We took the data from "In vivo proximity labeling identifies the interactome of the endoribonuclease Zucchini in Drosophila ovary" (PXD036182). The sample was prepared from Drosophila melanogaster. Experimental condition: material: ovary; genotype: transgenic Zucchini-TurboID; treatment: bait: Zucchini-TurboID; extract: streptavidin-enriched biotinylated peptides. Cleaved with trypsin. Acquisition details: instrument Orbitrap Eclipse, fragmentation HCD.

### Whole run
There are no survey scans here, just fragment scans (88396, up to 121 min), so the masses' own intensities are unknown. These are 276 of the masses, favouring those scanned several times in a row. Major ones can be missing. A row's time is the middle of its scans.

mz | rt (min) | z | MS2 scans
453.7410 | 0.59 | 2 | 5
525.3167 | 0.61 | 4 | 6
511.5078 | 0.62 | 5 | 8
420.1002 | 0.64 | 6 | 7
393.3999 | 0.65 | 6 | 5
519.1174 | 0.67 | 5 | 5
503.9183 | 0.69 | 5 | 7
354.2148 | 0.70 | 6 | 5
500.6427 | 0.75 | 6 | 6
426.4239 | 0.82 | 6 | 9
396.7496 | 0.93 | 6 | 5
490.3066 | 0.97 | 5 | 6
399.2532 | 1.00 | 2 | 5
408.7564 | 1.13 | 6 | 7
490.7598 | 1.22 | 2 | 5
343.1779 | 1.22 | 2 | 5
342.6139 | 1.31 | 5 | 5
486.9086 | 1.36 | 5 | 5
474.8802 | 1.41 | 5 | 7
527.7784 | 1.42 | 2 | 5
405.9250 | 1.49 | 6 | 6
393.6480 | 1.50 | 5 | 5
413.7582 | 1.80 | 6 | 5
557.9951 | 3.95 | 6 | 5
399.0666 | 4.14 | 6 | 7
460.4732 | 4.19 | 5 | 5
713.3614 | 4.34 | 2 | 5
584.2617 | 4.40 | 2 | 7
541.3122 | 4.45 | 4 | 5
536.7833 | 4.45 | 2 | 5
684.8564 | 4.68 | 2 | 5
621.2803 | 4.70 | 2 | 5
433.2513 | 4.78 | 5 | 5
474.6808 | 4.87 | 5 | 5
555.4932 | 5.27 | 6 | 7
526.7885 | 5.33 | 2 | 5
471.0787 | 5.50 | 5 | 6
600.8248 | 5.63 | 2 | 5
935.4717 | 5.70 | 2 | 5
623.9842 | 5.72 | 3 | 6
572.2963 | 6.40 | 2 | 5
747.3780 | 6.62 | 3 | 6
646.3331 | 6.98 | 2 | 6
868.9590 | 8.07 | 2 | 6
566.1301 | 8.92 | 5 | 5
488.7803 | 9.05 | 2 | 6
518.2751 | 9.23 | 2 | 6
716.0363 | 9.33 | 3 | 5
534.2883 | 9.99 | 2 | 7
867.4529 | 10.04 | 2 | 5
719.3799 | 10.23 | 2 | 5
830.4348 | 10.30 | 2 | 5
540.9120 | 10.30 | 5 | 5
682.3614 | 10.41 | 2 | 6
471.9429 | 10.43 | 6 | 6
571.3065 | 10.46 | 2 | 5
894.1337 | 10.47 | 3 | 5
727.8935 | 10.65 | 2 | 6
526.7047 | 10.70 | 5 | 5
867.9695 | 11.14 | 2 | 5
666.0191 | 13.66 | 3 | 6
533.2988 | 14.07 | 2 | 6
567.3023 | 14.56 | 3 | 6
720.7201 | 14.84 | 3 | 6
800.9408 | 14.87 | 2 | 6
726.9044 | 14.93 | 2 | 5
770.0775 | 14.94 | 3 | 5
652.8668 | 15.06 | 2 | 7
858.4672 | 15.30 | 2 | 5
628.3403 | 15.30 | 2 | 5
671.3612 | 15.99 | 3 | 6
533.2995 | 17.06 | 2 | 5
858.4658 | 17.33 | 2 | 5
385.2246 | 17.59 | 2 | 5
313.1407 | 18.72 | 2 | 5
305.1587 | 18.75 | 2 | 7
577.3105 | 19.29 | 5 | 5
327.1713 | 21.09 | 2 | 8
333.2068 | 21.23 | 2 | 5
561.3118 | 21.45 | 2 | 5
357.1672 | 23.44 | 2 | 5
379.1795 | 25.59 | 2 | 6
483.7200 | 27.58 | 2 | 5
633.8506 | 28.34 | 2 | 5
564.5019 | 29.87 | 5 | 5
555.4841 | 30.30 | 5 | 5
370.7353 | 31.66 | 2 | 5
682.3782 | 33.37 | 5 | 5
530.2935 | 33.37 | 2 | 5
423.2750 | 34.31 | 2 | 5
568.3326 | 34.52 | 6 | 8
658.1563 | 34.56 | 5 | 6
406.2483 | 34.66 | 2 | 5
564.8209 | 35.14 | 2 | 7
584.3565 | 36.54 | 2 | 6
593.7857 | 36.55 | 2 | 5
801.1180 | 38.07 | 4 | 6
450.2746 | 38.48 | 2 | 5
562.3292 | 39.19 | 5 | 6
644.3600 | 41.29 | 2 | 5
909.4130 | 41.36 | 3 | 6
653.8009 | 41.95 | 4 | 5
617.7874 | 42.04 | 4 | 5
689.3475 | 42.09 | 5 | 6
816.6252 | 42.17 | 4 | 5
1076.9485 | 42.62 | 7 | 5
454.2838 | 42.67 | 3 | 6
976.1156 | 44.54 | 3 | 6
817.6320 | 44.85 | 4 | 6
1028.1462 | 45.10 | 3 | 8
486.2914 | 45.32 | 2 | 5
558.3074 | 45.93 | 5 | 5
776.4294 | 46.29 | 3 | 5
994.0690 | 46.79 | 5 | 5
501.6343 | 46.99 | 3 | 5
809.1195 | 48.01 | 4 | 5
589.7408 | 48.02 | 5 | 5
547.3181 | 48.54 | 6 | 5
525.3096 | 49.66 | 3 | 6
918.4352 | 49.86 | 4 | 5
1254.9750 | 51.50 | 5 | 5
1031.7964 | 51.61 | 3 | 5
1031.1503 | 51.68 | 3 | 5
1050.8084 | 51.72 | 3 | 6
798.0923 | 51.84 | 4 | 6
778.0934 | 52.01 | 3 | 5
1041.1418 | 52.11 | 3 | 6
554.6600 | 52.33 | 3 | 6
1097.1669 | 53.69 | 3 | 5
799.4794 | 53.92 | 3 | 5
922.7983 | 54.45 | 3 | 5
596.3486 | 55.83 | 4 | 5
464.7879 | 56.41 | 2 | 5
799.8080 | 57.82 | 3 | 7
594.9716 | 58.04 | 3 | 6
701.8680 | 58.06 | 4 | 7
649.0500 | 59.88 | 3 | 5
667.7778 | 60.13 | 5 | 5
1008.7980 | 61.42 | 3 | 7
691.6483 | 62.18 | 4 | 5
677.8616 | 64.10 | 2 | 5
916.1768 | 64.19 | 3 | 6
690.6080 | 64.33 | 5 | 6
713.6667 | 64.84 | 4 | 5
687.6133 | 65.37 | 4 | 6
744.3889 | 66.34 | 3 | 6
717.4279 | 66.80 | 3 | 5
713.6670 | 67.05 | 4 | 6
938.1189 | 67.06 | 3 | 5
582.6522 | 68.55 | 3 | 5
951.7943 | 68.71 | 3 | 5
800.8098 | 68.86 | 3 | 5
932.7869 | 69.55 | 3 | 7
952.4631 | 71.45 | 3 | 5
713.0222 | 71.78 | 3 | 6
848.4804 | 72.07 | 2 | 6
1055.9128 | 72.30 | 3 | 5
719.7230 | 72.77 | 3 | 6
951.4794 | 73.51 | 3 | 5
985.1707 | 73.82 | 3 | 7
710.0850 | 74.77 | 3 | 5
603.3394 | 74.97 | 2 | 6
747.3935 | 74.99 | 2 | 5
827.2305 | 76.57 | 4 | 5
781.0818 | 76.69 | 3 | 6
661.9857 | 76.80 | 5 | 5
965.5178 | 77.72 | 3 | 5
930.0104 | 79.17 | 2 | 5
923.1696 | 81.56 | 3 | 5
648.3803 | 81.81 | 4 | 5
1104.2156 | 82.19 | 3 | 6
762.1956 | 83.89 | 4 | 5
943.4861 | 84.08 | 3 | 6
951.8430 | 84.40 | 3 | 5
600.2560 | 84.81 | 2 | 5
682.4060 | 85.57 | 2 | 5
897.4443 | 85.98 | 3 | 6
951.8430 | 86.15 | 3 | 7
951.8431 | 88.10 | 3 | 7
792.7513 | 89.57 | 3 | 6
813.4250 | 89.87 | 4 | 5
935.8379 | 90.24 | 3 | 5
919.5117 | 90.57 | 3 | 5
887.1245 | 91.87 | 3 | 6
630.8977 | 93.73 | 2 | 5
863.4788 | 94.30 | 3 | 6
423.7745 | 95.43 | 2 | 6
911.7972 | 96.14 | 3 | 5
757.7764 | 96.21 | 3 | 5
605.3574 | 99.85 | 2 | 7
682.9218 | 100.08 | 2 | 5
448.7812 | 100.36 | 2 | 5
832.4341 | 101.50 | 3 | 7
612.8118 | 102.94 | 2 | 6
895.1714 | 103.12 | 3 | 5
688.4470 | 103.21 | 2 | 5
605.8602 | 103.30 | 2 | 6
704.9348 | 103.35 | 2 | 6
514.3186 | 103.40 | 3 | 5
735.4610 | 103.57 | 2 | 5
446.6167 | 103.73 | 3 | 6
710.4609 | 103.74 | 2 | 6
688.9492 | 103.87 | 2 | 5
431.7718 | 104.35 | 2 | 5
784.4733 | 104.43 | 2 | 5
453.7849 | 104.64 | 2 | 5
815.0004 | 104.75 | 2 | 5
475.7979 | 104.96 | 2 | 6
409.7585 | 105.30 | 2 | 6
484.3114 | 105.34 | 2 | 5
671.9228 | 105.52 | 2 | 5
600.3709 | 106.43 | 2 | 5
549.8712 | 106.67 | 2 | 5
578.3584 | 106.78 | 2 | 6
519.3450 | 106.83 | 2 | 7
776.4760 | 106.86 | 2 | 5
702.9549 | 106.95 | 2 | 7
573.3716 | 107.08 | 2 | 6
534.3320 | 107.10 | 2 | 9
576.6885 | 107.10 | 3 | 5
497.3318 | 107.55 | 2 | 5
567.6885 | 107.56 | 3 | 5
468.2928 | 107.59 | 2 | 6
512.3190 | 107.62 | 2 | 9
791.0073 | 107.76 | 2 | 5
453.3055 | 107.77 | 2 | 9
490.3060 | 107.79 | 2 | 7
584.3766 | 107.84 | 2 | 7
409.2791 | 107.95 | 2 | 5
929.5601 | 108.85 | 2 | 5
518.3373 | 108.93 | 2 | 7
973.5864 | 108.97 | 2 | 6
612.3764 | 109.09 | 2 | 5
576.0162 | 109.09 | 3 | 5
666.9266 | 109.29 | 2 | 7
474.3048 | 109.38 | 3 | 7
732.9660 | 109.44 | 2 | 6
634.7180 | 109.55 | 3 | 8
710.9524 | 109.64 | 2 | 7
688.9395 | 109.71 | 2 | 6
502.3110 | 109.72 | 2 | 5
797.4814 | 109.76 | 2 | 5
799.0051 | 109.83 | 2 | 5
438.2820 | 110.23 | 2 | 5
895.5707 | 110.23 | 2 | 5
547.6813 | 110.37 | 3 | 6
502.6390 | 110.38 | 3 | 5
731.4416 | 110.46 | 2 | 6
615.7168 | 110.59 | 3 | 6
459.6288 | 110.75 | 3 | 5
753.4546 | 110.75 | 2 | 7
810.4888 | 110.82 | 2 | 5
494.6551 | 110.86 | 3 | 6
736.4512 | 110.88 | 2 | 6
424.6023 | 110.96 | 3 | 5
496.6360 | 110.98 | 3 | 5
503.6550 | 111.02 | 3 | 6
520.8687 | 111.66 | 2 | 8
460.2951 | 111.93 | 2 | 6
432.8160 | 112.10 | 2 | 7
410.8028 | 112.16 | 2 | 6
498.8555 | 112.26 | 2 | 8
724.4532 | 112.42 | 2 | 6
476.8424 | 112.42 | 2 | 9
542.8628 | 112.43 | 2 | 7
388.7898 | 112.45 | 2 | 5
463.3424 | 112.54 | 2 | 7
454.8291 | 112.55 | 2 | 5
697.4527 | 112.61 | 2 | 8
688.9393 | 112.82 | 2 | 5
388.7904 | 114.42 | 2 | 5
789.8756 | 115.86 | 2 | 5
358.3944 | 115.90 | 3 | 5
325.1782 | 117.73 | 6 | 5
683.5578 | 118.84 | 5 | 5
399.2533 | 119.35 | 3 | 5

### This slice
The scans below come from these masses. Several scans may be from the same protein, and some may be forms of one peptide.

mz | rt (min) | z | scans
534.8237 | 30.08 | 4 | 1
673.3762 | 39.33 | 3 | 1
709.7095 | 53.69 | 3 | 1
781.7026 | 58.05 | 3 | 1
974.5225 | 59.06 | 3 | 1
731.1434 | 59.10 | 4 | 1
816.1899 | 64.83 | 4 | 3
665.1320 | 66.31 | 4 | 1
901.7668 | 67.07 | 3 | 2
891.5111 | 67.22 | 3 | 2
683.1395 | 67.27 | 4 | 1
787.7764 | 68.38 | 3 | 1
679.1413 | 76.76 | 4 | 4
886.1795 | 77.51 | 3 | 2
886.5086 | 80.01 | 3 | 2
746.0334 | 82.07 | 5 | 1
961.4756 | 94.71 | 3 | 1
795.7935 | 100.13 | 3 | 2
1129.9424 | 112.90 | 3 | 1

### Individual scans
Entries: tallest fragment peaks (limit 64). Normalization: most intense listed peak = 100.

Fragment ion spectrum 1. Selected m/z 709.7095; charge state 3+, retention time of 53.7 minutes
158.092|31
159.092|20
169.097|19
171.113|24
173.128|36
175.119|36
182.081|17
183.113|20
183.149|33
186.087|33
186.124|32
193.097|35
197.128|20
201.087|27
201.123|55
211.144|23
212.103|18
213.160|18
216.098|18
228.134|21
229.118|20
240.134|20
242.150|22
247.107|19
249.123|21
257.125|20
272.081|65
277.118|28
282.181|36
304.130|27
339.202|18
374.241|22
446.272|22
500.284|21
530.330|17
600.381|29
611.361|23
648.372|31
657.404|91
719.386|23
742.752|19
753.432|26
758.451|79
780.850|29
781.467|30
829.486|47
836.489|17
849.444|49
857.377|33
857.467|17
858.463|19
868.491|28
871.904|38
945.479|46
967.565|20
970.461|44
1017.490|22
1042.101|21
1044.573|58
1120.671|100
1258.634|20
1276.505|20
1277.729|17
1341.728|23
Marked peaks:
657.404 → y7
758.451 → y8
1044.573 → y12
829.486 → y9
970.461 → b8
175.119 → y1
857.377 → b7
158.092 → y1-NH3
600.381 → y6
228.134 → GGI internal
159.092 → W immonium
240.134 → b2-H2O
216.098 → SGA internal
Sequences that fit:
1. KEDPWNSIISGAATGGILAAR	90%
Protein: MIP28909p (CG40451-RA, E8NH43)

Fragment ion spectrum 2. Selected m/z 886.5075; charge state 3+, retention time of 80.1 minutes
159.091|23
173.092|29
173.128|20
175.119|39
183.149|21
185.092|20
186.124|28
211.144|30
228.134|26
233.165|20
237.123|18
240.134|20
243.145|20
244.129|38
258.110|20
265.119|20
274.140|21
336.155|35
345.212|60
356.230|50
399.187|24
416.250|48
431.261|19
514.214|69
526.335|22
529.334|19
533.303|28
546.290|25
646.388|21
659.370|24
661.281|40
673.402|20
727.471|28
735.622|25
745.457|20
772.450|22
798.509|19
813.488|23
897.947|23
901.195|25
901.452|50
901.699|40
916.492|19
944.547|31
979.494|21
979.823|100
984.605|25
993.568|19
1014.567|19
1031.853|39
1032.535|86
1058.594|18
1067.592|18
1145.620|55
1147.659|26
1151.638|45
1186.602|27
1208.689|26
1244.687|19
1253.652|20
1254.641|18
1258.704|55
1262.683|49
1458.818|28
Marked peaks:
1032.535 → y9
1145.620 → y10
1258.704 → y11
356.230 → b4
1151.638 → y23++
1458.818 → y13
228.134 → AGV internal
546.290 → y5
659.370 → y6
813.488 → b18++
772.450 → y7
526.335 → b6
673.402 → b7
243.145 → b3
1014.567 → b12
431.261 → y4
Sequences that fit:
1. GGKIGLFGGAGVGKTVLIMELIN(deam)NVAK	90%
2. GGKIGLFGGAGVGKTVLIMELINN(deam)VAK	5%
Positional isomers that this scan does not fully resolve.
Protein: ATP synthase subunit beta, mitochondrial (ATPsynbeta, Q05825)

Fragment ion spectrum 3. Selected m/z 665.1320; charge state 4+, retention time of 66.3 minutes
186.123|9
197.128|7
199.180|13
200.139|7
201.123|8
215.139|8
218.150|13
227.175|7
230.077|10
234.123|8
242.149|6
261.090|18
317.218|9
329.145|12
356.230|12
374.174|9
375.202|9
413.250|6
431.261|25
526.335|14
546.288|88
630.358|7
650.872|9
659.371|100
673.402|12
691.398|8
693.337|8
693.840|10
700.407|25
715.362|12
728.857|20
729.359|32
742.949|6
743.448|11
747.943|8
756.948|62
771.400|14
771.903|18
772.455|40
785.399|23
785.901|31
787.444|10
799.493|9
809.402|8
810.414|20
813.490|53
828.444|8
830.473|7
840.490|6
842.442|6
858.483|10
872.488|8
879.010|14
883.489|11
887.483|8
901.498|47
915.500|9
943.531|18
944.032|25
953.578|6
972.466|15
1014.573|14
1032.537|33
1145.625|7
The same neutral mass as scan 2, at another charge, but 14 min earlier. The peaks in common include scan 2's b12, b18++, y4, y5, y6, y7, y9 and y10.
Marked peaks:
659.371 → y6
546.288 → y5
756.948 → b17++
813.490 → b18++
901.498 → y8
772.455 → y7
1032.537 → y9
700.407 → b16++
944.032 → b20++ iso1
431.261 → y4
943.531 → b20++
261.090 → ME internal
526.335 → b6
879.010 → b19++
1014.573 → b12
218.150 → y2
199.180 → LI-CO internal
673.402 → b7
329.145 → N(deam)NV internal
356.230 → b4
883.489 → y8-H2O
858.483 → b10
230.077 → N(deam)N internal
787.444 → b9
650.872 → b15++
186.123 → GK internal
374.174 → IME internal
915.500 → b11
375.202 → GLFG internal
317.218 → y3
691.398 → b16-H2O++
747.943 → b17-H2O++
201.123 → y2-NH3
227.175 → LI internal
200.139 → y2-H2O
1145.625 → y10
413.250 → b5
Sequences that fit:
1. GGKIGLFGGAGVGKTVLIMELIN(deam)NVAK	90%
2. GGKIGLFGGAGVGKTVLIMELINN(deam)VAK	5%
Positional isomers that this scan does not fully resolve.
Protein: ATP synthase subunit beta, mitochondrial (ATPsynbeta, Q05825)

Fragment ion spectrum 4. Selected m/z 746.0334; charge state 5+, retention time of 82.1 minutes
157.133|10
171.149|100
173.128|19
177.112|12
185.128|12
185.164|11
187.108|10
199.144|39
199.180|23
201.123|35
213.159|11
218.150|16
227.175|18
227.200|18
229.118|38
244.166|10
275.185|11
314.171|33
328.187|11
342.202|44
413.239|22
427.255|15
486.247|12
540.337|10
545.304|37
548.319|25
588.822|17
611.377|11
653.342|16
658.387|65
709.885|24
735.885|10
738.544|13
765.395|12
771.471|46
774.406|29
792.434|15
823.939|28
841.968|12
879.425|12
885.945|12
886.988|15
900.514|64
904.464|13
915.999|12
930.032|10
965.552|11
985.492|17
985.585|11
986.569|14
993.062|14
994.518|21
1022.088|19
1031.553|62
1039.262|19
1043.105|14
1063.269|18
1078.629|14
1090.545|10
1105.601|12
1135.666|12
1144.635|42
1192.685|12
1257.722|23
Marked peaks:
171.149 → a2
658.387 → y6
900.514 → y8
1031.553 → y9
771.471 → y7
342.202 → DLL internal
1144.635 → y10
199.144 → b2
229.118 → DL internal
545.304 → y5
201.123 → y2-NH3
314.171 → b3
548.319 → y15+++
1257.722 → y11
199.180 → LL-CO internal
413.239 → DLLA internal
1039.262 → y31+++
227.175 → LL internal
218.150 → y2
427.255 → b4
993.062 → b21++
185.128 → LA internal
611.377 → b6
185.164 → VL-CO internal
328.187 → VDL internal
213.159 → VL internal
157.133 → LA-CO internal
540.337 → b5
Sequences that fit:
1. VVDLLAPYAKGGKIGLFGGAGVGKTVLIMELINNVAK	90%
Protein: ATP synthase subunit beta, mitochondrial (ATPsynbeta, Q05825)

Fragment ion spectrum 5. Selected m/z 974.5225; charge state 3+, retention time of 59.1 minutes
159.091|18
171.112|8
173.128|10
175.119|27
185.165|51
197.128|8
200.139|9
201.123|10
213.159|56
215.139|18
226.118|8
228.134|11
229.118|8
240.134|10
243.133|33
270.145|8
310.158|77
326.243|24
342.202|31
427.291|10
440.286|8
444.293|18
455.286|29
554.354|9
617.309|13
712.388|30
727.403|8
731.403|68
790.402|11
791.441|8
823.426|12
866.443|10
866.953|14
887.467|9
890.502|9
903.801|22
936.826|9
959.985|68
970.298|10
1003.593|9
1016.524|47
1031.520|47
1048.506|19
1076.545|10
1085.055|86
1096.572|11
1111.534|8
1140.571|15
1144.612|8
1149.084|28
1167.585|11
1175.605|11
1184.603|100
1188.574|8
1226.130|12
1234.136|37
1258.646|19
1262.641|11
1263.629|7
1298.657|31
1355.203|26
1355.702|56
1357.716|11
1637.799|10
Marked peaks:
1184.603 → y22++
1085.055 → y20++
731.403 → y7
959.985 → y18++
213.159 → b2
1355.702 → y25++ iso1
185.165 → a2
1016.524 → y19++
1234.136 → y23++
243.133 → LE internal
1298.657 → y24++
342.202 → VLE internal
455.286 → b4
1149.084 → y21++
175.119 → y1
1355.203 → y25++
326.243 → b3
903.801 → y25+++
1048.506 → y10
444.293 → y4
215.139 → TI internal
1140.571 → y21-NH3++
866.953 → y16++
1175.605 → y22-H2O++
1262.641 → y12
173.128 → TV-CO internal
201.123 → TV internal
427.291 → a4
1076.545 → y20-NH3++
936.826 → y26+++
890.502 → b8
1003.593 → b9
554.354 → b5
171.112 → VA internal
197.128 → TI-H2O internal
229.118 → EV internal
Sequences that fit:
1. LVLEVAQHLGENTVRTIAMDGTEGLVR	99%
Protein: ATP synthase subunit beta, mitochondrial (ATPsynbeta, Q05825)

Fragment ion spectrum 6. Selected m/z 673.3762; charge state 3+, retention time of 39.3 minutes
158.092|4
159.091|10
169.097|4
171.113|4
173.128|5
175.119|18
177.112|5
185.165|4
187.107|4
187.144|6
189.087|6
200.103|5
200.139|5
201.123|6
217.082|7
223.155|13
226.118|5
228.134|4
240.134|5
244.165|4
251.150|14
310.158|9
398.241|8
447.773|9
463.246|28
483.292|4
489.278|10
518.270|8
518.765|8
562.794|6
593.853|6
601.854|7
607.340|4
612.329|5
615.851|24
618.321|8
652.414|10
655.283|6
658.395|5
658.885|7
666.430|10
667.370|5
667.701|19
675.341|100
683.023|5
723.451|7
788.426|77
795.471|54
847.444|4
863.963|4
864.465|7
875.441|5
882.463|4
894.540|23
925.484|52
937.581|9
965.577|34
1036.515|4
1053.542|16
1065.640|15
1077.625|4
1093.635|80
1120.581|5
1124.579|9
Marked peaks:
675.341 → y6
1093.635 → b10
788.426 → y7
795.471 → b7
925.484 → y8
965.577 → b9
463.246 → y8++
615.851 → b11++
894.540 → b8
667.701 → parent-NH3+++
175.119 → y1
1053.542 → y9
1065.640 → a10
251.150 → HL internal
223.155 → HL-CO internal
489.278 → y4
666.430 → b6
447.773 → b8++
937.581 → a9
1124.579 → y10
518.765 → y9-NH3++
518.270 → y9-H2O++
398.241 → b7++
618.321 → y5
864.465 → b16-NH3++
201.123 → TV internal
562.794 → y10++
612.329 → y11++
173.128 → TV-CO internal
200.103 → AQ internal
667.370 → parent-H2O+++
171.113 → VA internal
1036.515 → y9-NH3
158.092 → y1-NH3
607.340 → b11-NH3++
483.292 → b9++
863.963 → b16-H2O++
Sequences that fit:
1. SPRLVLEVAQHLGENTVR	99%
Protein: ATP synthase subunit beta, mitochondrial (ATPsynbeta, Q05825)

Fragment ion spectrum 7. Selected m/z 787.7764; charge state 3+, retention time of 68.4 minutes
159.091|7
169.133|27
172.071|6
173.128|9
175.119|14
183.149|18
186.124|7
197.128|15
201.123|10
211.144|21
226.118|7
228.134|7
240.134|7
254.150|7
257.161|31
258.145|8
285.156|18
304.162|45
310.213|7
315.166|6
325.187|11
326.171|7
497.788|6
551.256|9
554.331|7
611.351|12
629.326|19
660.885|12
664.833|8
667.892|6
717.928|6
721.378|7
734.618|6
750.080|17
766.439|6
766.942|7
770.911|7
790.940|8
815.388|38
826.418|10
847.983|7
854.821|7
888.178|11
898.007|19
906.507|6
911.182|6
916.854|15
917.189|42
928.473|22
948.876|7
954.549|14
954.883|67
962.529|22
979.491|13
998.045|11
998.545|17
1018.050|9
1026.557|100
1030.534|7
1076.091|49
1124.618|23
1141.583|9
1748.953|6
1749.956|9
Marked peaks:
1026.557 → y19++
1076.091 → y20++
304.162 → y2
815.388 → y7
169.133 → PV-CO internal
1124.618 → y21++
928.473 → y8
962.529 → y17++
211.144 → b2
629.326 → y5
898.007 → y16++
183.149 → a2
750.080 → y21+++
998.545 → y18++ iso1
197.128 → PV internal
175.119 → y1
325.187 → PVGA internal
998.045 → y18++
1141.583 → y10
1018.050 → y19-NH3++
790.940 → y14++
554.331 → b11++
310.213 → b3
228.134 → IN internal
326.171 → PID internal
254.150 → PVG internal
667.892 → b13++
497.788 → b10++
315.166 → y5++
Sequences that fit:
1. IPVGAETLGRIINVIGEPIDER	99%
Protein: ATP synthase subunit beta, mitochondrial (ATPsynbeta, Q05825)

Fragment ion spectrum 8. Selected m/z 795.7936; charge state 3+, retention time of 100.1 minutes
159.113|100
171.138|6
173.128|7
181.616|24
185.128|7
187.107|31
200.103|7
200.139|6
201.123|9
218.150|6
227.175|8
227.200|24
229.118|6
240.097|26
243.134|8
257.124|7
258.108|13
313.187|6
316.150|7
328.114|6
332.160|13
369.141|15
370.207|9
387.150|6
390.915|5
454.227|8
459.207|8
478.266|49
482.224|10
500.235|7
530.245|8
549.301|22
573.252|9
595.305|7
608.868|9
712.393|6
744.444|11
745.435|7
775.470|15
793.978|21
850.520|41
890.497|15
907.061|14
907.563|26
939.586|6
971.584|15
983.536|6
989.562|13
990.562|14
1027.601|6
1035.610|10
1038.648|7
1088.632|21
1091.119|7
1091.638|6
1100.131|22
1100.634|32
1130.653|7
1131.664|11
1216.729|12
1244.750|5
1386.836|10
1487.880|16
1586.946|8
Marked peaks:
159.113 → a2
478.266 → y4
850.520 → y16++
1100.634 → y20++ iso1
187.107 → b2
240.097 → EQ-H2O internal
907.563 → y17++ iso1
549.301 → y5
1100.131 → y20++
793.978 → y15++
1088.632 → y10
1487.880 → y14
890.497 → y8
369.141 → EQE-H2O internal
971.584 → y18++
775.470 → y7
907.061 → y17++
990.562 → y9 iso1
258.108 → EQ internal
332.160 → APY internal
989.562 → y9
1216.729 → y11
744.444 → y14++
1386.836 → y13
1035.610 → y19++
573.252 → b5
608.868 → y11++
201.123 → y2-NH3
243.134 → EI internal
1586.946 → y15
227.175 → IL internal
185.128 → LA internal
316.150 → b3
1091.119 → y20-H2O++
500.235 → EQEI internal
229.118 → VE internal
218.150 → y2
387.150 → EQE internal
200.139 → y2-H2O
Sequences that fit:
1. SVEQEILVTGIKVVDLLAPYAK	99%
Protein: ATP synthase subunit beta, mitochondrial (ATPsynbeta, Q05825)

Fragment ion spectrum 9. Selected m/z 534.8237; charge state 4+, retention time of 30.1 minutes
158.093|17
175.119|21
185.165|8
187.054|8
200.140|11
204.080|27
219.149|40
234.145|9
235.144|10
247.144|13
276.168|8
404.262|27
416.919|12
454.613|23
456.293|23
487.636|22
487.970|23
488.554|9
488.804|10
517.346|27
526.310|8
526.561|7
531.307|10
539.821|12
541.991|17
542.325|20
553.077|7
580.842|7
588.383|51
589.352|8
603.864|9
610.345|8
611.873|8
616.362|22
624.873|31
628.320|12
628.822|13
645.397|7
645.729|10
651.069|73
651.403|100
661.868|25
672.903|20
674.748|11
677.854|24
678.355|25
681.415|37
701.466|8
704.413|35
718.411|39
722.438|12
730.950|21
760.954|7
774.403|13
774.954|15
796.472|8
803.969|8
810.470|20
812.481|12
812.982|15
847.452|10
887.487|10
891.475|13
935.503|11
Marked peaks:
651.403 → y18+++ iso1
651.069 → y18+++
588.383 → y5
718.411 → b14++
517.346 → y4
404.262 → y3
661.868 → b13++
175.119 → y1
810.470 → b16++
158.093 → a2
774.954 → b15++
674.748 → y19+++
488.804 → y18++++ iso1
531.307 → b10-H2O++
488.554 → y18++++
701.466 → y6
276.168 → y2
580.842 → b11-H2O++
Sequences that fit:
1. NAPSGLNRRLVGSIIAIKTR	90%
Protein: MIP28909p (CG40451-RA, E8NH43)

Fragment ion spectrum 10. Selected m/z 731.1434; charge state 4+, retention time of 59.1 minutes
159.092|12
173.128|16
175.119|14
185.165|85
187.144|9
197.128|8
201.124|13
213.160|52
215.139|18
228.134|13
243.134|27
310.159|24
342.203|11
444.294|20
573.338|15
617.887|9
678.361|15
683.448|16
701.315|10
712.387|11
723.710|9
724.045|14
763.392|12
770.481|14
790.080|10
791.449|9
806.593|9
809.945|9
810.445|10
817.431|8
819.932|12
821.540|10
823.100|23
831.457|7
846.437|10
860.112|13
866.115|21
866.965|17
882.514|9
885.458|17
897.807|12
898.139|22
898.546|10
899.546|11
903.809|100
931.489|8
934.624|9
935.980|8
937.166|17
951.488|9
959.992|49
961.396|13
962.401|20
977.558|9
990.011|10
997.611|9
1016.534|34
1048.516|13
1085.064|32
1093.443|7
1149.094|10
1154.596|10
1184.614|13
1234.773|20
The same neutral mass as scan 5, at another charge and at about the same time. The peaks in common include scan 5's y10, y16++, y18++, y19++, y20++, y21++, y22++ and y25+++.
Marked peaks:
903.809 → y25+++
185.165 → a2
213.160 → b2
959.992 → y18++
1016.534 → y19++
1085.064 → y20++
243.134 → LE internal
823.100 → y23+++
866.115 → y24+++
444.294 → y4
215.139 → TI internal
866.965 → y16++
173.128 → TV-CO internal
573.338 → y5
175.119 → y1
724.045 → y20+++ iso1
1184.614 → y22++
201.124 → TV internal
1048.516 → y10
342.203 → VLE internal
790.080 → y22+++
1149.094 → y21++
810.445 → y15++ iso1
846.437 → y8
723.710 → y20+++
187.144 → TI-CO internal
809.945 → y15++
197.128 → TI-H2O internal
931.489 → y17++
Sequences that fit:
1. LVLEVAQHLGENTVRTIAMDGTEGLVR	99%
Protein: ATP synthase subunit beta, mitochondrial (ATPsynbeta, Q05825)

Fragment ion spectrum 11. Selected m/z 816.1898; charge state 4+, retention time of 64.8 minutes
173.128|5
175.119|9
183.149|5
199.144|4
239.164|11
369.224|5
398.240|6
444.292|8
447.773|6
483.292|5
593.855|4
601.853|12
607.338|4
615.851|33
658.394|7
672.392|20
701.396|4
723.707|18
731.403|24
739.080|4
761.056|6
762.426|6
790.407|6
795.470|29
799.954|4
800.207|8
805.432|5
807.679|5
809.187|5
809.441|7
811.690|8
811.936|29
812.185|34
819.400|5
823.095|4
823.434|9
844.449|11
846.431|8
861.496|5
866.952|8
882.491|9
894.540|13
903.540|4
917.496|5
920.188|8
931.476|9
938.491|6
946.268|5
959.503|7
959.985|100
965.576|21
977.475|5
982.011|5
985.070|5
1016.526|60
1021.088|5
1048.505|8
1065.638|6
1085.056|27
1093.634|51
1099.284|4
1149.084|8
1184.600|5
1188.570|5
Against scan 5, this peptide measures about 340.18 Da heavier. The peaks in common include scan 5's y7, y10, y16++, y18++, y19++, y20++, y21++ and y22++. Shifted by that mass: that scan's b4 to 795.470 (b7 here), b5 to 894.540 (b8 here).
Marked peaks:
959.985 → y18++
1016.526 → y19++
1093.634 → b10
812.185 → parent-NH3++++ iso1
615.851 → b11++
811.936 → parent-NH3++++
795.470 → b7
1085.056 → y20++
731.403 → y7
965.576 → b9
672.392 → b12++
723.707 → y20+++
894.540 → b8
844.449 → b23+++
175.119 → y1
931.476 → y17++
823.434 → y23+++ iso1
866.952 → y16++
1149.084 → y21++
811.690 → parent-H2O++++
1048.505 → y10
444.292 → y4
846.431 → y8
447.773 → b8++
762.426 → b21+++
398.240 → b7++
1065.638 → a10
977.475 → y9
483.292 → b9++
1184.600 → y22++
607.338 → b11-NH3++
823.095 → y23+++
Sequences that fit:
1. SPRLVLEVAQHLGENTVRTIAMDGTEGLVR	90%
Protein: ATP synthase subunit beta, mitochondrial (ATPsynbeta, Q05825)

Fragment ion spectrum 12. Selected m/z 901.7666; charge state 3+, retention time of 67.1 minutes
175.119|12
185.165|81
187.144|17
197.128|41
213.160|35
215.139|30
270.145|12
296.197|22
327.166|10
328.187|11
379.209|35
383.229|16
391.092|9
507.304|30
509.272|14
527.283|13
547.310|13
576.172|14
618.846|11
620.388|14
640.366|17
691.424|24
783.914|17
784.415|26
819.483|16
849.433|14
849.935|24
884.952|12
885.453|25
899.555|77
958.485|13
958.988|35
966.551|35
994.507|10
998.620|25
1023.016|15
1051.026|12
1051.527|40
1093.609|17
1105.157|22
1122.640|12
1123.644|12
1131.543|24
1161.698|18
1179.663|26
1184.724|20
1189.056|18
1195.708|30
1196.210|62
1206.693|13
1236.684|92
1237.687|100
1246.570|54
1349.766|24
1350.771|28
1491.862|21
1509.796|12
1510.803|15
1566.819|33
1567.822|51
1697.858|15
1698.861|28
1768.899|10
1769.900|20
Marked peaks:
1237.687 → y12 iso1
1236.684 → y12
185.165 → a2
1567.822 → y15 iso1
213.160 → b2
966.551 → y8
379.209 → y3
1566.819 → y15
507.304 → y4
1698.861 → y16 iso1
1350.771 → y13 iso1
1179.663 → y11
784.415 → y15++ iso1
885.453 → y17++ iso1
1349.766 → y13
691.424 → y6
849.935 → y16++ iso1
1769.900 → y17 iso1
783.914 → y15++
819.483 → y7
1510.803 → y14 iso1
1697.858 → y16
620.388 → y5
849.433 → y16++
958.485 → y18++
1123.644 → y10 iso1
884.952 → y17++
1122.640 → y10
175.119 → y1
1509.796 → y14
1051.026 → y21++
618.846 → y12++
328.187 → b3
1768.899 → y17
391.092 → DDC(cam) internal
Sequences that fit:
1. IVDDC(cam)GGAFAMGC(cam)IGGGVFQAIKGFR	99%
Protein: MIP28909p (CG40451-RA, E8NH43)

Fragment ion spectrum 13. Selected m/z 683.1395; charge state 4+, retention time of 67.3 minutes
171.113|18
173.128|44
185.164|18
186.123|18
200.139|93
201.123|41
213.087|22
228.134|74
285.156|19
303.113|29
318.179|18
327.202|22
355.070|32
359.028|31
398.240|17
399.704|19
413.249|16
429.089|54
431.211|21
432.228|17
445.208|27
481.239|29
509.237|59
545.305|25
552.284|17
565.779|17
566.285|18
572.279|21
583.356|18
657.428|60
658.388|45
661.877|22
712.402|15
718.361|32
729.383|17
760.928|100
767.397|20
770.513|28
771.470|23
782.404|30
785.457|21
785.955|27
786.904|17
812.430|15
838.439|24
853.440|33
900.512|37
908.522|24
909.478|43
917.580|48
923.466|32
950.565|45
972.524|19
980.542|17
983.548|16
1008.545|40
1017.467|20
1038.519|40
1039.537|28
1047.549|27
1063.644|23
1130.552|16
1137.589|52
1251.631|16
Marked peaks:
200.139 → y2-H2O
658.388 → y6
201.123 → y2-NH3
900.512 → y8
1047.549 → y9
785.955 → b17++ iso1
545.305 → y5
771.470 → y7
785.457 → b17++
972.524 → b11
583.356 → b6
983.548 → y9-CH4SO
413.249 → b4
Sequences that fit:
1. (cam)-GGKIGLFGGAGVGKTVLIM(ox)ELINNVAK	25%
2. GGK(cam)IGLFGGAGVGKTVLIM(ox)ELINNVAK	10%
Positional isomers that this scan does not fully resolve.
Protein: ATP synthase subunit beta, mitochondrial (ATPsynbeta, Q05825), if the peptide is right

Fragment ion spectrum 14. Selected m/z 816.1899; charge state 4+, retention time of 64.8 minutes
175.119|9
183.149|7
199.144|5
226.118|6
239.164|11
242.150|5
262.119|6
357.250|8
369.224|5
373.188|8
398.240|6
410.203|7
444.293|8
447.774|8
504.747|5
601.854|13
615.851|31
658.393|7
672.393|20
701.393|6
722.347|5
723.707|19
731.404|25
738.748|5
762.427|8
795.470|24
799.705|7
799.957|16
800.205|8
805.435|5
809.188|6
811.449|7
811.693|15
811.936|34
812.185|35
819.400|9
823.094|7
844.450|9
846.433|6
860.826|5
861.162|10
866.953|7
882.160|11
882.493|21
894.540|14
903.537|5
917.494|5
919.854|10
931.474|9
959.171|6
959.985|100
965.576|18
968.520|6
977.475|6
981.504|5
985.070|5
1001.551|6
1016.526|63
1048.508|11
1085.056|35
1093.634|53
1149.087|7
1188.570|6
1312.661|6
The same precursor as scan 11 and at about the same time. Shared peaks include that scan's y16++, y17++, y18++, y19++, y20++, y20+++, y21++ and y23+++.
Marked peaks:
959.985 → y18++
1016.526 → y19++
1093.634 → b10
1085.056 → y20++
812.185 → parent-NH3++++ iso1
811.936 → parent-NH3++++
615.851 → b11++
731.404 → y7
795.470 → b7
672.393 → b12++
723.707 → y20+++
965.576 → b9
811.693 → parent-H2O++++
894.540 → b8
1048.508 → y10
175.119 → y1
931.474 → y17++
844.450 → b23+++
444.293 → y4
762.427 → b21+++
447.774 → b8++
866.953 → y16++
1149.087 → y21++
823.094 → y23+++
977.475 → y9
846.433 → y8
398.240 → b7++
738.748 → b20+++
Sequences that fit:
1. SPRLVLEVAQHLGENTVRTIAMDGTEGLVR	99%
Protein: ATP synthase subunit beta, mitochondrial (ATPsynbeta, Q05825)

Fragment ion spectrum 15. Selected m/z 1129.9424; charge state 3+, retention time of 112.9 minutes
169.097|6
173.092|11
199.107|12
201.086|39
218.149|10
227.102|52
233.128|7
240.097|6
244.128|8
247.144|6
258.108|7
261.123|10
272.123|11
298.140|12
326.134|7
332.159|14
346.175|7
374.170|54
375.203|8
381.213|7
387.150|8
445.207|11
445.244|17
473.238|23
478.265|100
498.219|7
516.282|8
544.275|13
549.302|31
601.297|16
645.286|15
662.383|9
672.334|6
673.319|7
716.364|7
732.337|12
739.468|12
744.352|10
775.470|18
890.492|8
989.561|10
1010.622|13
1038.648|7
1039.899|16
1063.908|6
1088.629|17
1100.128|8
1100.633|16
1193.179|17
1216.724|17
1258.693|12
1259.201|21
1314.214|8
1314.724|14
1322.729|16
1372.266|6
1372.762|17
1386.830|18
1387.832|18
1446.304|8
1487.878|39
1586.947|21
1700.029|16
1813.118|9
Compared with scan 8, this peptide measures about 1002.45 Da heavier. The peaks in common include that scan's y8, y9, y10, y11, y13, y14, y15 and y20++.
Marked peaks:
478.265 → y4
374.170 → PEF internal
227.102 → PE internal
201.086 → b2
1487.878 → y14
549.302 → y5
473.238 → PEFV internal
1259.201 → y23++ iso1
1586.947 → y15
775.470 → y7
1387.832 → y13 iso1
1386.830 → y13
445.244 → LAPY internal
1193.179 → y22++
1216.724 → y11
1372.762 → y25++ iso1
1088.629 → y10
1700.029 → y16
601.297 → PEFVQ internal
1100.633 → y20++ iso1
1322.729 → y24++
645.286 → b6
332.159 → APY internal
1314.724 → y24-NH3++ iso1
199.107 → PE-CO internal
298.140 → EAP internal
732.337 → PEFVQM internal
1258.693 → y23++
173.092 → a2
445.207 → APEF internal
272.123 → b3
744.352 → b7
261.123 → PY internal
989.561 → y9
218.149 → y2
662.383 → y6
1813.118 → y17
244.128 → a3
1100.128 → y20++
890.492 → y8
387.150 → EQE internal
375.203 → FVQ internal
1314.214 → y24-NH3++
233.128 → PY-CO internal
381.213 → y3
258.108 → EQ internal
716.364 → a7
498.219 → b5
240.097 → EQ-H2O internal
247.144 → FV internal
1372.266 → y25++
169.097 → AP internal
Sequences that fit:
1. AEAPEFVQMSVEQEILVTGIKVVDLLAPYAK	99%
Protein: ATP synthase subunit beta, mitochondrial (ATPsynbeta, Q05825)

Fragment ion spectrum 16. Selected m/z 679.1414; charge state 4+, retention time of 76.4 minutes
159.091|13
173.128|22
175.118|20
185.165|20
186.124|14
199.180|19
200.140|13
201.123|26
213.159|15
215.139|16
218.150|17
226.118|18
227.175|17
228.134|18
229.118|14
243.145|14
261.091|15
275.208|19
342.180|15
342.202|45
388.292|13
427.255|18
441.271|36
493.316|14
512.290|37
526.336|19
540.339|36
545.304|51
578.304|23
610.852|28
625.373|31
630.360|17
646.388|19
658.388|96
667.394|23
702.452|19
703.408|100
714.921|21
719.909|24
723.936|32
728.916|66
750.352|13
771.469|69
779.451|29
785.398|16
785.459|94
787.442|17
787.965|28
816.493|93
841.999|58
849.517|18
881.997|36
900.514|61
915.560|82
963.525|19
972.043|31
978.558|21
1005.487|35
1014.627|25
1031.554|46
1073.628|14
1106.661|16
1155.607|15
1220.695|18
Marked peaks:
658.388 → y6
785.459 → b17++
771.469 → y7
728.916 → b16++
900.514 → y8
841.999 → b18++
545.304 → y5
1031.554 → y9
972.043 → b20++
201.123 → y2-NH3
719.909 → b16-H2O++
963.525 → b20-NH3++
526.336 → b6
228.134 → AGV internal
226.118 → b3-NH3
218.150 → y2
787.442 → b9
243.145 → b3
200.140 → y2-H2O
Sequences that fit:
1. GGKIGLFGGAGVGK(cam)TVLIMELINNVAK	35%
Protein: ATP synthase subunit beta, mitochondrial (ATPsynbeta, Q05825), if the peptide is right

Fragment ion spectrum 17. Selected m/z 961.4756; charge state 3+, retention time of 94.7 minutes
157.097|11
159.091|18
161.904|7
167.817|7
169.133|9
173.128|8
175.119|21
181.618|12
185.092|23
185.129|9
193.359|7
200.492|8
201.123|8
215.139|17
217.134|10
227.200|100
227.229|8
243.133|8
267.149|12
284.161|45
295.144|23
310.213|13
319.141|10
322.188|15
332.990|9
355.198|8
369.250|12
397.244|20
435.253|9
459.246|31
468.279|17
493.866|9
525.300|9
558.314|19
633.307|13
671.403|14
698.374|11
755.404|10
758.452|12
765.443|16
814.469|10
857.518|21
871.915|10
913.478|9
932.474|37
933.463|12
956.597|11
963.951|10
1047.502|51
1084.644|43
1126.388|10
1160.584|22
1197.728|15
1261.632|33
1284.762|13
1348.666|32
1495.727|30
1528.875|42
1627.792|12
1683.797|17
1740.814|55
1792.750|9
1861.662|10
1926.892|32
Marked peaks:
1740.814 → y15
1047.502 → y8
284.161 → b3
932.474 → y7
1261.632 → y10
1348.666 → y11
1926.892 → y16
459.246 → y3
1495.727 → y12
185.092 → b2
1160.584 → y9
175.119 → y1
397.244 → b4
558.314 → y4
159.091 → W immonium
1683.797 → y14
215.139 → TI internal
468.279 → b5
322.188 → y2
671.403 → y5
310.213 → PVI internal
369.250 → a4
157.097 → a2
319.141 → GNF internal
963.951 → y16++
185.129 → IA internal
525.300 → b6
Sequences that fit:
1. SPVIAGNFAVWGGMFSTIDC(cam)TLVHFR	99%
Protein: MIP28909p (CG40451-RA, E8NH43)

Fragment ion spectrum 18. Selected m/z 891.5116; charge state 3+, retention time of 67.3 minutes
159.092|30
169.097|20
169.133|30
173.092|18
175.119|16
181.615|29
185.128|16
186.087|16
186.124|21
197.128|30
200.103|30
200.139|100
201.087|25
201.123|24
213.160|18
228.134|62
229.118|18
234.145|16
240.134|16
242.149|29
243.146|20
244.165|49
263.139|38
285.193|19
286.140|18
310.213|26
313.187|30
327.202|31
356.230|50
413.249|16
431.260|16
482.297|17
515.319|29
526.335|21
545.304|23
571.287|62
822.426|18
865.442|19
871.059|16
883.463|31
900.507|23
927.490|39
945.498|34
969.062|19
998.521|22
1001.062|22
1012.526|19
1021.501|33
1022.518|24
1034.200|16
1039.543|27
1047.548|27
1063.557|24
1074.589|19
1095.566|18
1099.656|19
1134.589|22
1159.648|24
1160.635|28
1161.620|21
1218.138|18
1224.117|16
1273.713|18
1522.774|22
Relative to scan 2, the neutral mass is about 15.01 Da heavier. Recurring here: that scan's b3, b4, b6 and y4. Moved by the same mass: that scan's y9 to 1047.548, y10 to 1160.635, y11 to 1273.713.
Marked peaks:
200.139 → y2-H2O
356.230 → b4
1160.635 → y10
1047.548 → y9
201.123 → y2-NH3
545.304 → y5
900.507 → y8
526.335 → b6
243.146 → b3
1273.713 → y11
431.260 → y4
413.249 → b5
Sequences that fit:
1. GGKIGLFGGAGVGKTVLIM(ox)ELINNVAK	90%
Protein: ATP synthase subunit beta, mitochondrial (ATPsynbeta, Q05825)

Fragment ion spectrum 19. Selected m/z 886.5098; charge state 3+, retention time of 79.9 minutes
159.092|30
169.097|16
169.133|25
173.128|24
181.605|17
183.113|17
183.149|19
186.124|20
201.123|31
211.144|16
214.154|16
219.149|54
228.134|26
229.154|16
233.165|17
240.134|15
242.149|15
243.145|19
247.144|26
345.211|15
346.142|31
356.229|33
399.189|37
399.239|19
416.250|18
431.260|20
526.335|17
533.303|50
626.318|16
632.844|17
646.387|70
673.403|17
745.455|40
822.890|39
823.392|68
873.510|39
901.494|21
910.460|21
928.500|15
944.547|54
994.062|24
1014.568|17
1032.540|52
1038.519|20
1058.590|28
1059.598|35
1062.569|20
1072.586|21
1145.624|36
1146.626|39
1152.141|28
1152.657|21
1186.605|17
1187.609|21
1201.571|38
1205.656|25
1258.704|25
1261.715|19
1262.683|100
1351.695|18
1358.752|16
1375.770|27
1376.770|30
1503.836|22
The same precursor as scan 2 and at about the same time. Recurring here: that scan's b4, b6, b7, b12, y4, y9, y10 and y11.
Marked peaks:
1032.540 → y9
1146.626 → y10 iso1
1145.624 → y10
356.229 → b4
201.123 → y2-NH3
1258.704 → y11
901.494 → y8
431.260 → y4
243.145 → b3
526.335 → b6
673.403 → b7
1014.568 → b12
Sequences that fit:
1. GGKIGLFGGAGVGKTVLIMELIN(deam)NVAK	80%
Protein: ATP synthase subunit beta, mitochondrial (ATPsynbeta, Q05825), if the peptide is right

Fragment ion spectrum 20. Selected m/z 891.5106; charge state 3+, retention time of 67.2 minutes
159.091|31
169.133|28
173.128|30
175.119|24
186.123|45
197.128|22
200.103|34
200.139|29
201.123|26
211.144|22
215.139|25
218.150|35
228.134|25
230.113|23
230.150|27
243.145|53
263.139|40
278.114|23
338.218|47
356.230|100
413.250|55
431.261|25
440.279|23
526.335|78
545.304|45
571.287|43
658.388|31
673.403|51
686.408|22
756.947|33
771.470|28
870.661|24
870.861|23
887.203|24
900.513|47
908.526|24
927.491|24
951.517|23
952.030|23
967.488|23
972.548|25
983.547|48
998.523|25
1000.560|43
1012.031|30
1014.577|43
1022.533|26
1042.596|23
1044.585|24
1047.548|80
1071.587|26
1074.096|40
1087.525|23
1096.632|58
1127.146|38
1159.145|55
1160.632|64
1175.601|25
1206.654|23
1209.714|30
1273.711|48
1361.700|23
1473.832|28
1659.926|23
Same precursor as scan 18 and at about the same time. Shared peaks include scan 18's b5, b6, y4, y5, y8, y9, y10 and y11.
Marked peaks:
356.230 → b4
1047.548 → y9
526.335 → b6
1160.632 → y10
1096.632 → y10-CH4SO
1159.145 → y23++
413.250 → b5
243.145 → b3
673.403 → b7
1273.711 → y11
983.547 → y9-CH4SO
338.218 → b4-H2O
900.513 → y8
545.304 → y5
186.123 → GK internal
1000.560 → y20++
1014.577 → b12
1074.096 → y21++
1127.146 → y23-CH4SO++
218.150 → y2
756.947 → b17++
658.388 → y6
1209.714 → y11-CH4SO
200.139 → y2-H2O
1473.832 → y13
771.470 → y7
230.150 → KT internal
201.123 → y2-NH3
1071.587 → b13
228.134 → IN internal
431.261 → y4
Sequences that fit:
1. GGKIGLFGGAGVGKTVLIM(ox)ELINNVAK	99%
Protein: ATP synthase subunit beta, mitochondrial (ATPsynbeta, Q05825)

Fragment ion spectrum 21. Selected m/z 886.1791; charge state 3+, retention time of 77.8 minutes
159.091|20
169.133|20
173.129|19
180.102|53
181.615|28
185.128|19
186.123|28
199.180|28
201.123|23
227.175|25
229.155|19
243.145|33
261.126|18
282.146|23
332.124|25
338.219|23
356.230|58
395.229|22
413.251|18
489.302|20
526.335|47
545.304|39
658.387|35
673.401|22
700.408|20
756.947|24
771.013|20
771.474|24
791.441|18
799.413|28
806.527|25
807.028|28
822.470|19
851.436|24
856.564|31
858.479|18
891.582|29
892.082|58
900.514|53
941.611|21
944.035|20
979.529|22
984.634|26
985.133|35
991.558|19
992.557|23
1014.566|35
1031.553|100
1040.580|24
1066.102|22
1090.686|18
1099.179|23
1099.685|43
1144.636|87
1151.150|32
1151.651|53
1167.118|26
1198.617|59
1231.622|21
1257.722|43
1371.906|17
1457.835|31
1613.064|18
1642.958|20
Compared with scan 3, the neutral mass is about 0.98 Da lighter. Shared peaks include scan 3's b4, b5, b6, b7, b10, b12, b16++ and b17++. Moved by the same mass: that scan's y5 to 545.304, y6 to 658.387, y7 to 771.474, y8 to 900.514, y9 to 1031.553.
Marked peaks:
1031.553 → y9
1144.636 → y10
356.230 → b4
1151.651 → y23++ iso1
900.514 → y8
526.335 → b6
1257.722 → y11
545.304 → y5
1014.566 → b12
658.387 → y6
243.145 → b3
1151.150 → y23++
1457.835 → y13
199.180 → LI-CO internal
186.123 → GK internal
227.175 → LI internal
756.947 → b17++
771.474 → y7
201.123 → y2-NH3
338.219 → b4-H2O
992.557 → y20++
673.401 → b7
1066.102 → y21++
1642.958 → y15
700.408 → b16++
991.558 → b21-NH3++
413.251 → b5
858.479 → b10
Sequences that fit:
1. GGKIGLFGGAGVGKTVLIMELINNVAK	99%
Protein: ATP synthase subunit beta, mitochondrial (ATPsynbeta, Q05825)

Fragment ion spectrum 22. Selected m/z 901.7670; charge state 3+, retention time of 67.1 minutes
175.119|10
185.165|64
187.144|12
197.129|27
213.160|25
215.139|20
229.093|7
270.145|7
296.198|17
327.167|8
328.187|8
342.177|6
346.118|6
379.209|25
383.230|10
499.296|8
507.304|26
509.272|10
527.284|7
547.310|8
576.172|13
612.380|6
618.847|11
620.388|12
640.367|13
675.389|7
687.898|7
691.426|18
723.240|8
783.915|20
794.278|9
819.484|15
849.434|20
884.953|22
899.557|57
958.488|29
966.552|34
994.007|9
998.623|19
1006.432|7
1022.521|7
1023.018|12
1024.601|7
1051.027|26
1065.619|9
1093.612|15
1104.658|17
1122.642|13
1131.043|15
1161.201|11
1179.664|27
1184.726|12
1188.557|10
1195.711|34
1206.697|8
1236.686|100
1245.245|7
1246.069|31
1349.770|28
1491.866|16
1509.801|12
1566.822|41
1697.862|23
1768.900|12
The same precursor as scan 12 and at about the same time. Shared peaks include scan 12's y15, y15++, y16, y16++, y17, y17++, y18++ and y21++.
Marked peaks:
1236.686 → y12
185.165 → a2
1566.822 → y15
966.552 → y8
1246.069 → y24++
958.488 → y18++
1349.770 → y13
1179.664 → y11
1051.027 → y21++
507.304 → y4
213.160 → b2
379.209 → y3
1697.862 → y16
884.953 → y17++
849.434 → y16++
783.915 → y15++
691.426 → y6
1131.043 → y22++
819.484 → y7
1122.642 → y10
620.388 → y5
1768.900 → y17
1023.018 → y20++ iso1
1509.801 → y14
618.847 → y12++
175.119 → y1
1188.557 → y23++
994.007 → y19++
1065.619 → y9
328.187 → b3
1006.432 → b10
675.389 → y13++
1022.521 → y20++
346.118 → C(cam)GGA internal
Sequences that fit:
1. IVDDC(cam)GGAFAMGC(cam)IGGGVFQAIKGFR	99%
Protein: MIP28909p (CG40451-RA, E8NH43)

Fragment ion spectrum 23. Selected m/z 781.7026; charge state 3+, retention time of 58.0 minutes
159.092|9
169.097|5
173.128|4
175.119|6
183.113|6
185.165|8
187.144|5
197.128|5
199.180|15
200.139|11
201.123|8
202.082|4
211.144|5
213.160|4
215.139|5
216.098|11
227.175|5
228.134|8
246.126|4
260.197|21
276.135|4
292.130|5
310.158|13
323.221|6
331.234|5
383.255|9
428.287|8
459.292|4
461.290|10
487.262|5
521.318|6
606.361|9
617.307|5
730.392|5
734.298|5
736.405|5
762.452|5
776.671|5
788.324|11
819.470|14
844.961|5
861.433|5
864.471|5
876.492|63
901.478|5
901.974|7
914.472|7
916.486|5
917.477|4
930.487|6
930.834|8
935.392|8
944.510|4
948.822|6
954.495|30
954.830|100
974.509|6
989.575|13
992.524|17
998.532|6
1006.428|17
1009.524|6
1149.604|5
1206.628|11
Relative to scan 12, this peptide measures about 360.19 Da lighter. Shared peaks include scan 12's b2. Moved by the same mass: that scan's y5 to 260.197 (y2 here), y6 to 331.234 (y3 here), y7 to 459.292 (y4 here), y8 to 606.361 (y5 here), y10 to 762.452 (y7 here).
Marked peaks:
876.492 → y9
260.197 → y2
1006.428 → b10
819.470 → y8
989.575 → y10
788.324 → b8
1206.628 → y12
606.361 → y5
935.392 → b9
185.165 → a2
228.134 → IGG internal
1149.604 → y11
762.452 → y7
331.234 → y3
459.292 → y4
213.160 → b2
276.135 → GAF internal
Sequences that fit:
1. IVDDC(cam)GGAFAMGC(cam)IGGGVFQAIK	99%
Protein: MIP28909p (CG40451-RA, E8NH43)

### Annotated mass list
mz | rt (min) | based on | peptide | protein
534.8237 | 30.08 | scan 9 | NAPSGLNRRLVGSIIAIKTR | MIP28909p (E8NH43)
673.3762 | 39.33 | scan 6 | SPRLVLEVAQHLGENTVR | ATPsynbeta
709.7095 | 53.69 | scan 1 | KEDPWNSIISGAATGGILAAR | MIP28909p (E8NH43)
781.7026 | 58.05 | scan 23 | IVDDC(cam)GGAFAMGC(cam)IGGGVFQAIK | MIP28909p (E8NH43)
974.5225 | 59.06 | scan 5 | LVLEVAQHLGENTVRTIAMDGTEGLVR | ATPsynbeta
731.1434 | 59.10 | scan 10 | LVLEVAQHLGENTVRTIAMDGTEGLVR | ATPsynbeta
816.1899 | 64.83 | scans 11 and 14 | SPRLVLEVAQHLGENTVRTIAMDGTEGLVR | ATPsynbeta
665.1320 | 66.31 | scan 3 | GGKIGLFGGAGVGKTVLIMELIN(deam)NVAK (site uncertain) | ATPsynbeta
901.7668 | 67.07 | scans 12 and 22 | IVDDC(cam)GGAFAMGC(cam)IGGGVFQAIKGFR | MIP28909p (E8NH43)
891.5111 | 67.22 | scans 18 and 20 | GGKIGLFGGAGVGKTVLIM(ox)ELINNVAK | ATPsynbeta
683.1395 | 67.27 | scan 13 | (cam)-GGKIGLFGGAGVGKTVLIM(ox)ELINNVAK (only a guess) | ATPsynbeta, if the peptide is right
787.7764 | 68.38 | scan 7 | IPVGAETLGRIINVIGEPIDER | ATPsynbeta
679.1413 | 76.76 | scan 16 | GGKIGLFGGAGVGK(cam)TVLIMELINNVAK (only a guess) | ATPsynbeta, if the peptide is right
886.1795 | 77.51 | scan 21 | GGKIGLFGGAGVGKTVLIMELINNVAK | ATPsynbeta
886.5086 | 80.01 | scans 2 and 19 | GGKIGLFGGAGVGKTVLIMELIN(deam)NVAK (site uncertain) | ATPsynbeta
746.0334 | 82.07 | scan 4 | VVDLLAPYAKGGKIGLFGGAGVGKTVLIMELINNVAK | ATPsynbeta
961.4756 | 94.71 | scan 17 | SPVIAGNFAVWGGMFSTIDC(cam)TLVHFR | MIP28909p (E8NH43)
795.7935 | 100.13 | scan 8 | SVEQEILVTGIKVVDLLAPYAK | ATPsynbeta
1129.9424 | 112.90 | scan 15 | AEAPEFVQMSVEQEILVTGIKVVDLLAPYAK | ATPsynbeta

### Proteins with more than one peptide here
- Scans 1, 9, 12, 17, 22 and 23: 5 peptides of MIP28909p (CG40451-RA, E8NH43). These scans cover residues 14-85 and 87-107 of its 174 residues.
- Scans 2, 3, 4, 5, 6, 7, 8, 10, 11, 14, 15, 18, 20 and 21: 8 peptides of ATP synthase subunit beta, mitochondrial (ATPsynbeta, Q05825). These scans cover residues 69-98, 111-132 and 145-202 of its 505 residues. Scans 13, 16 and 19 may belong here too.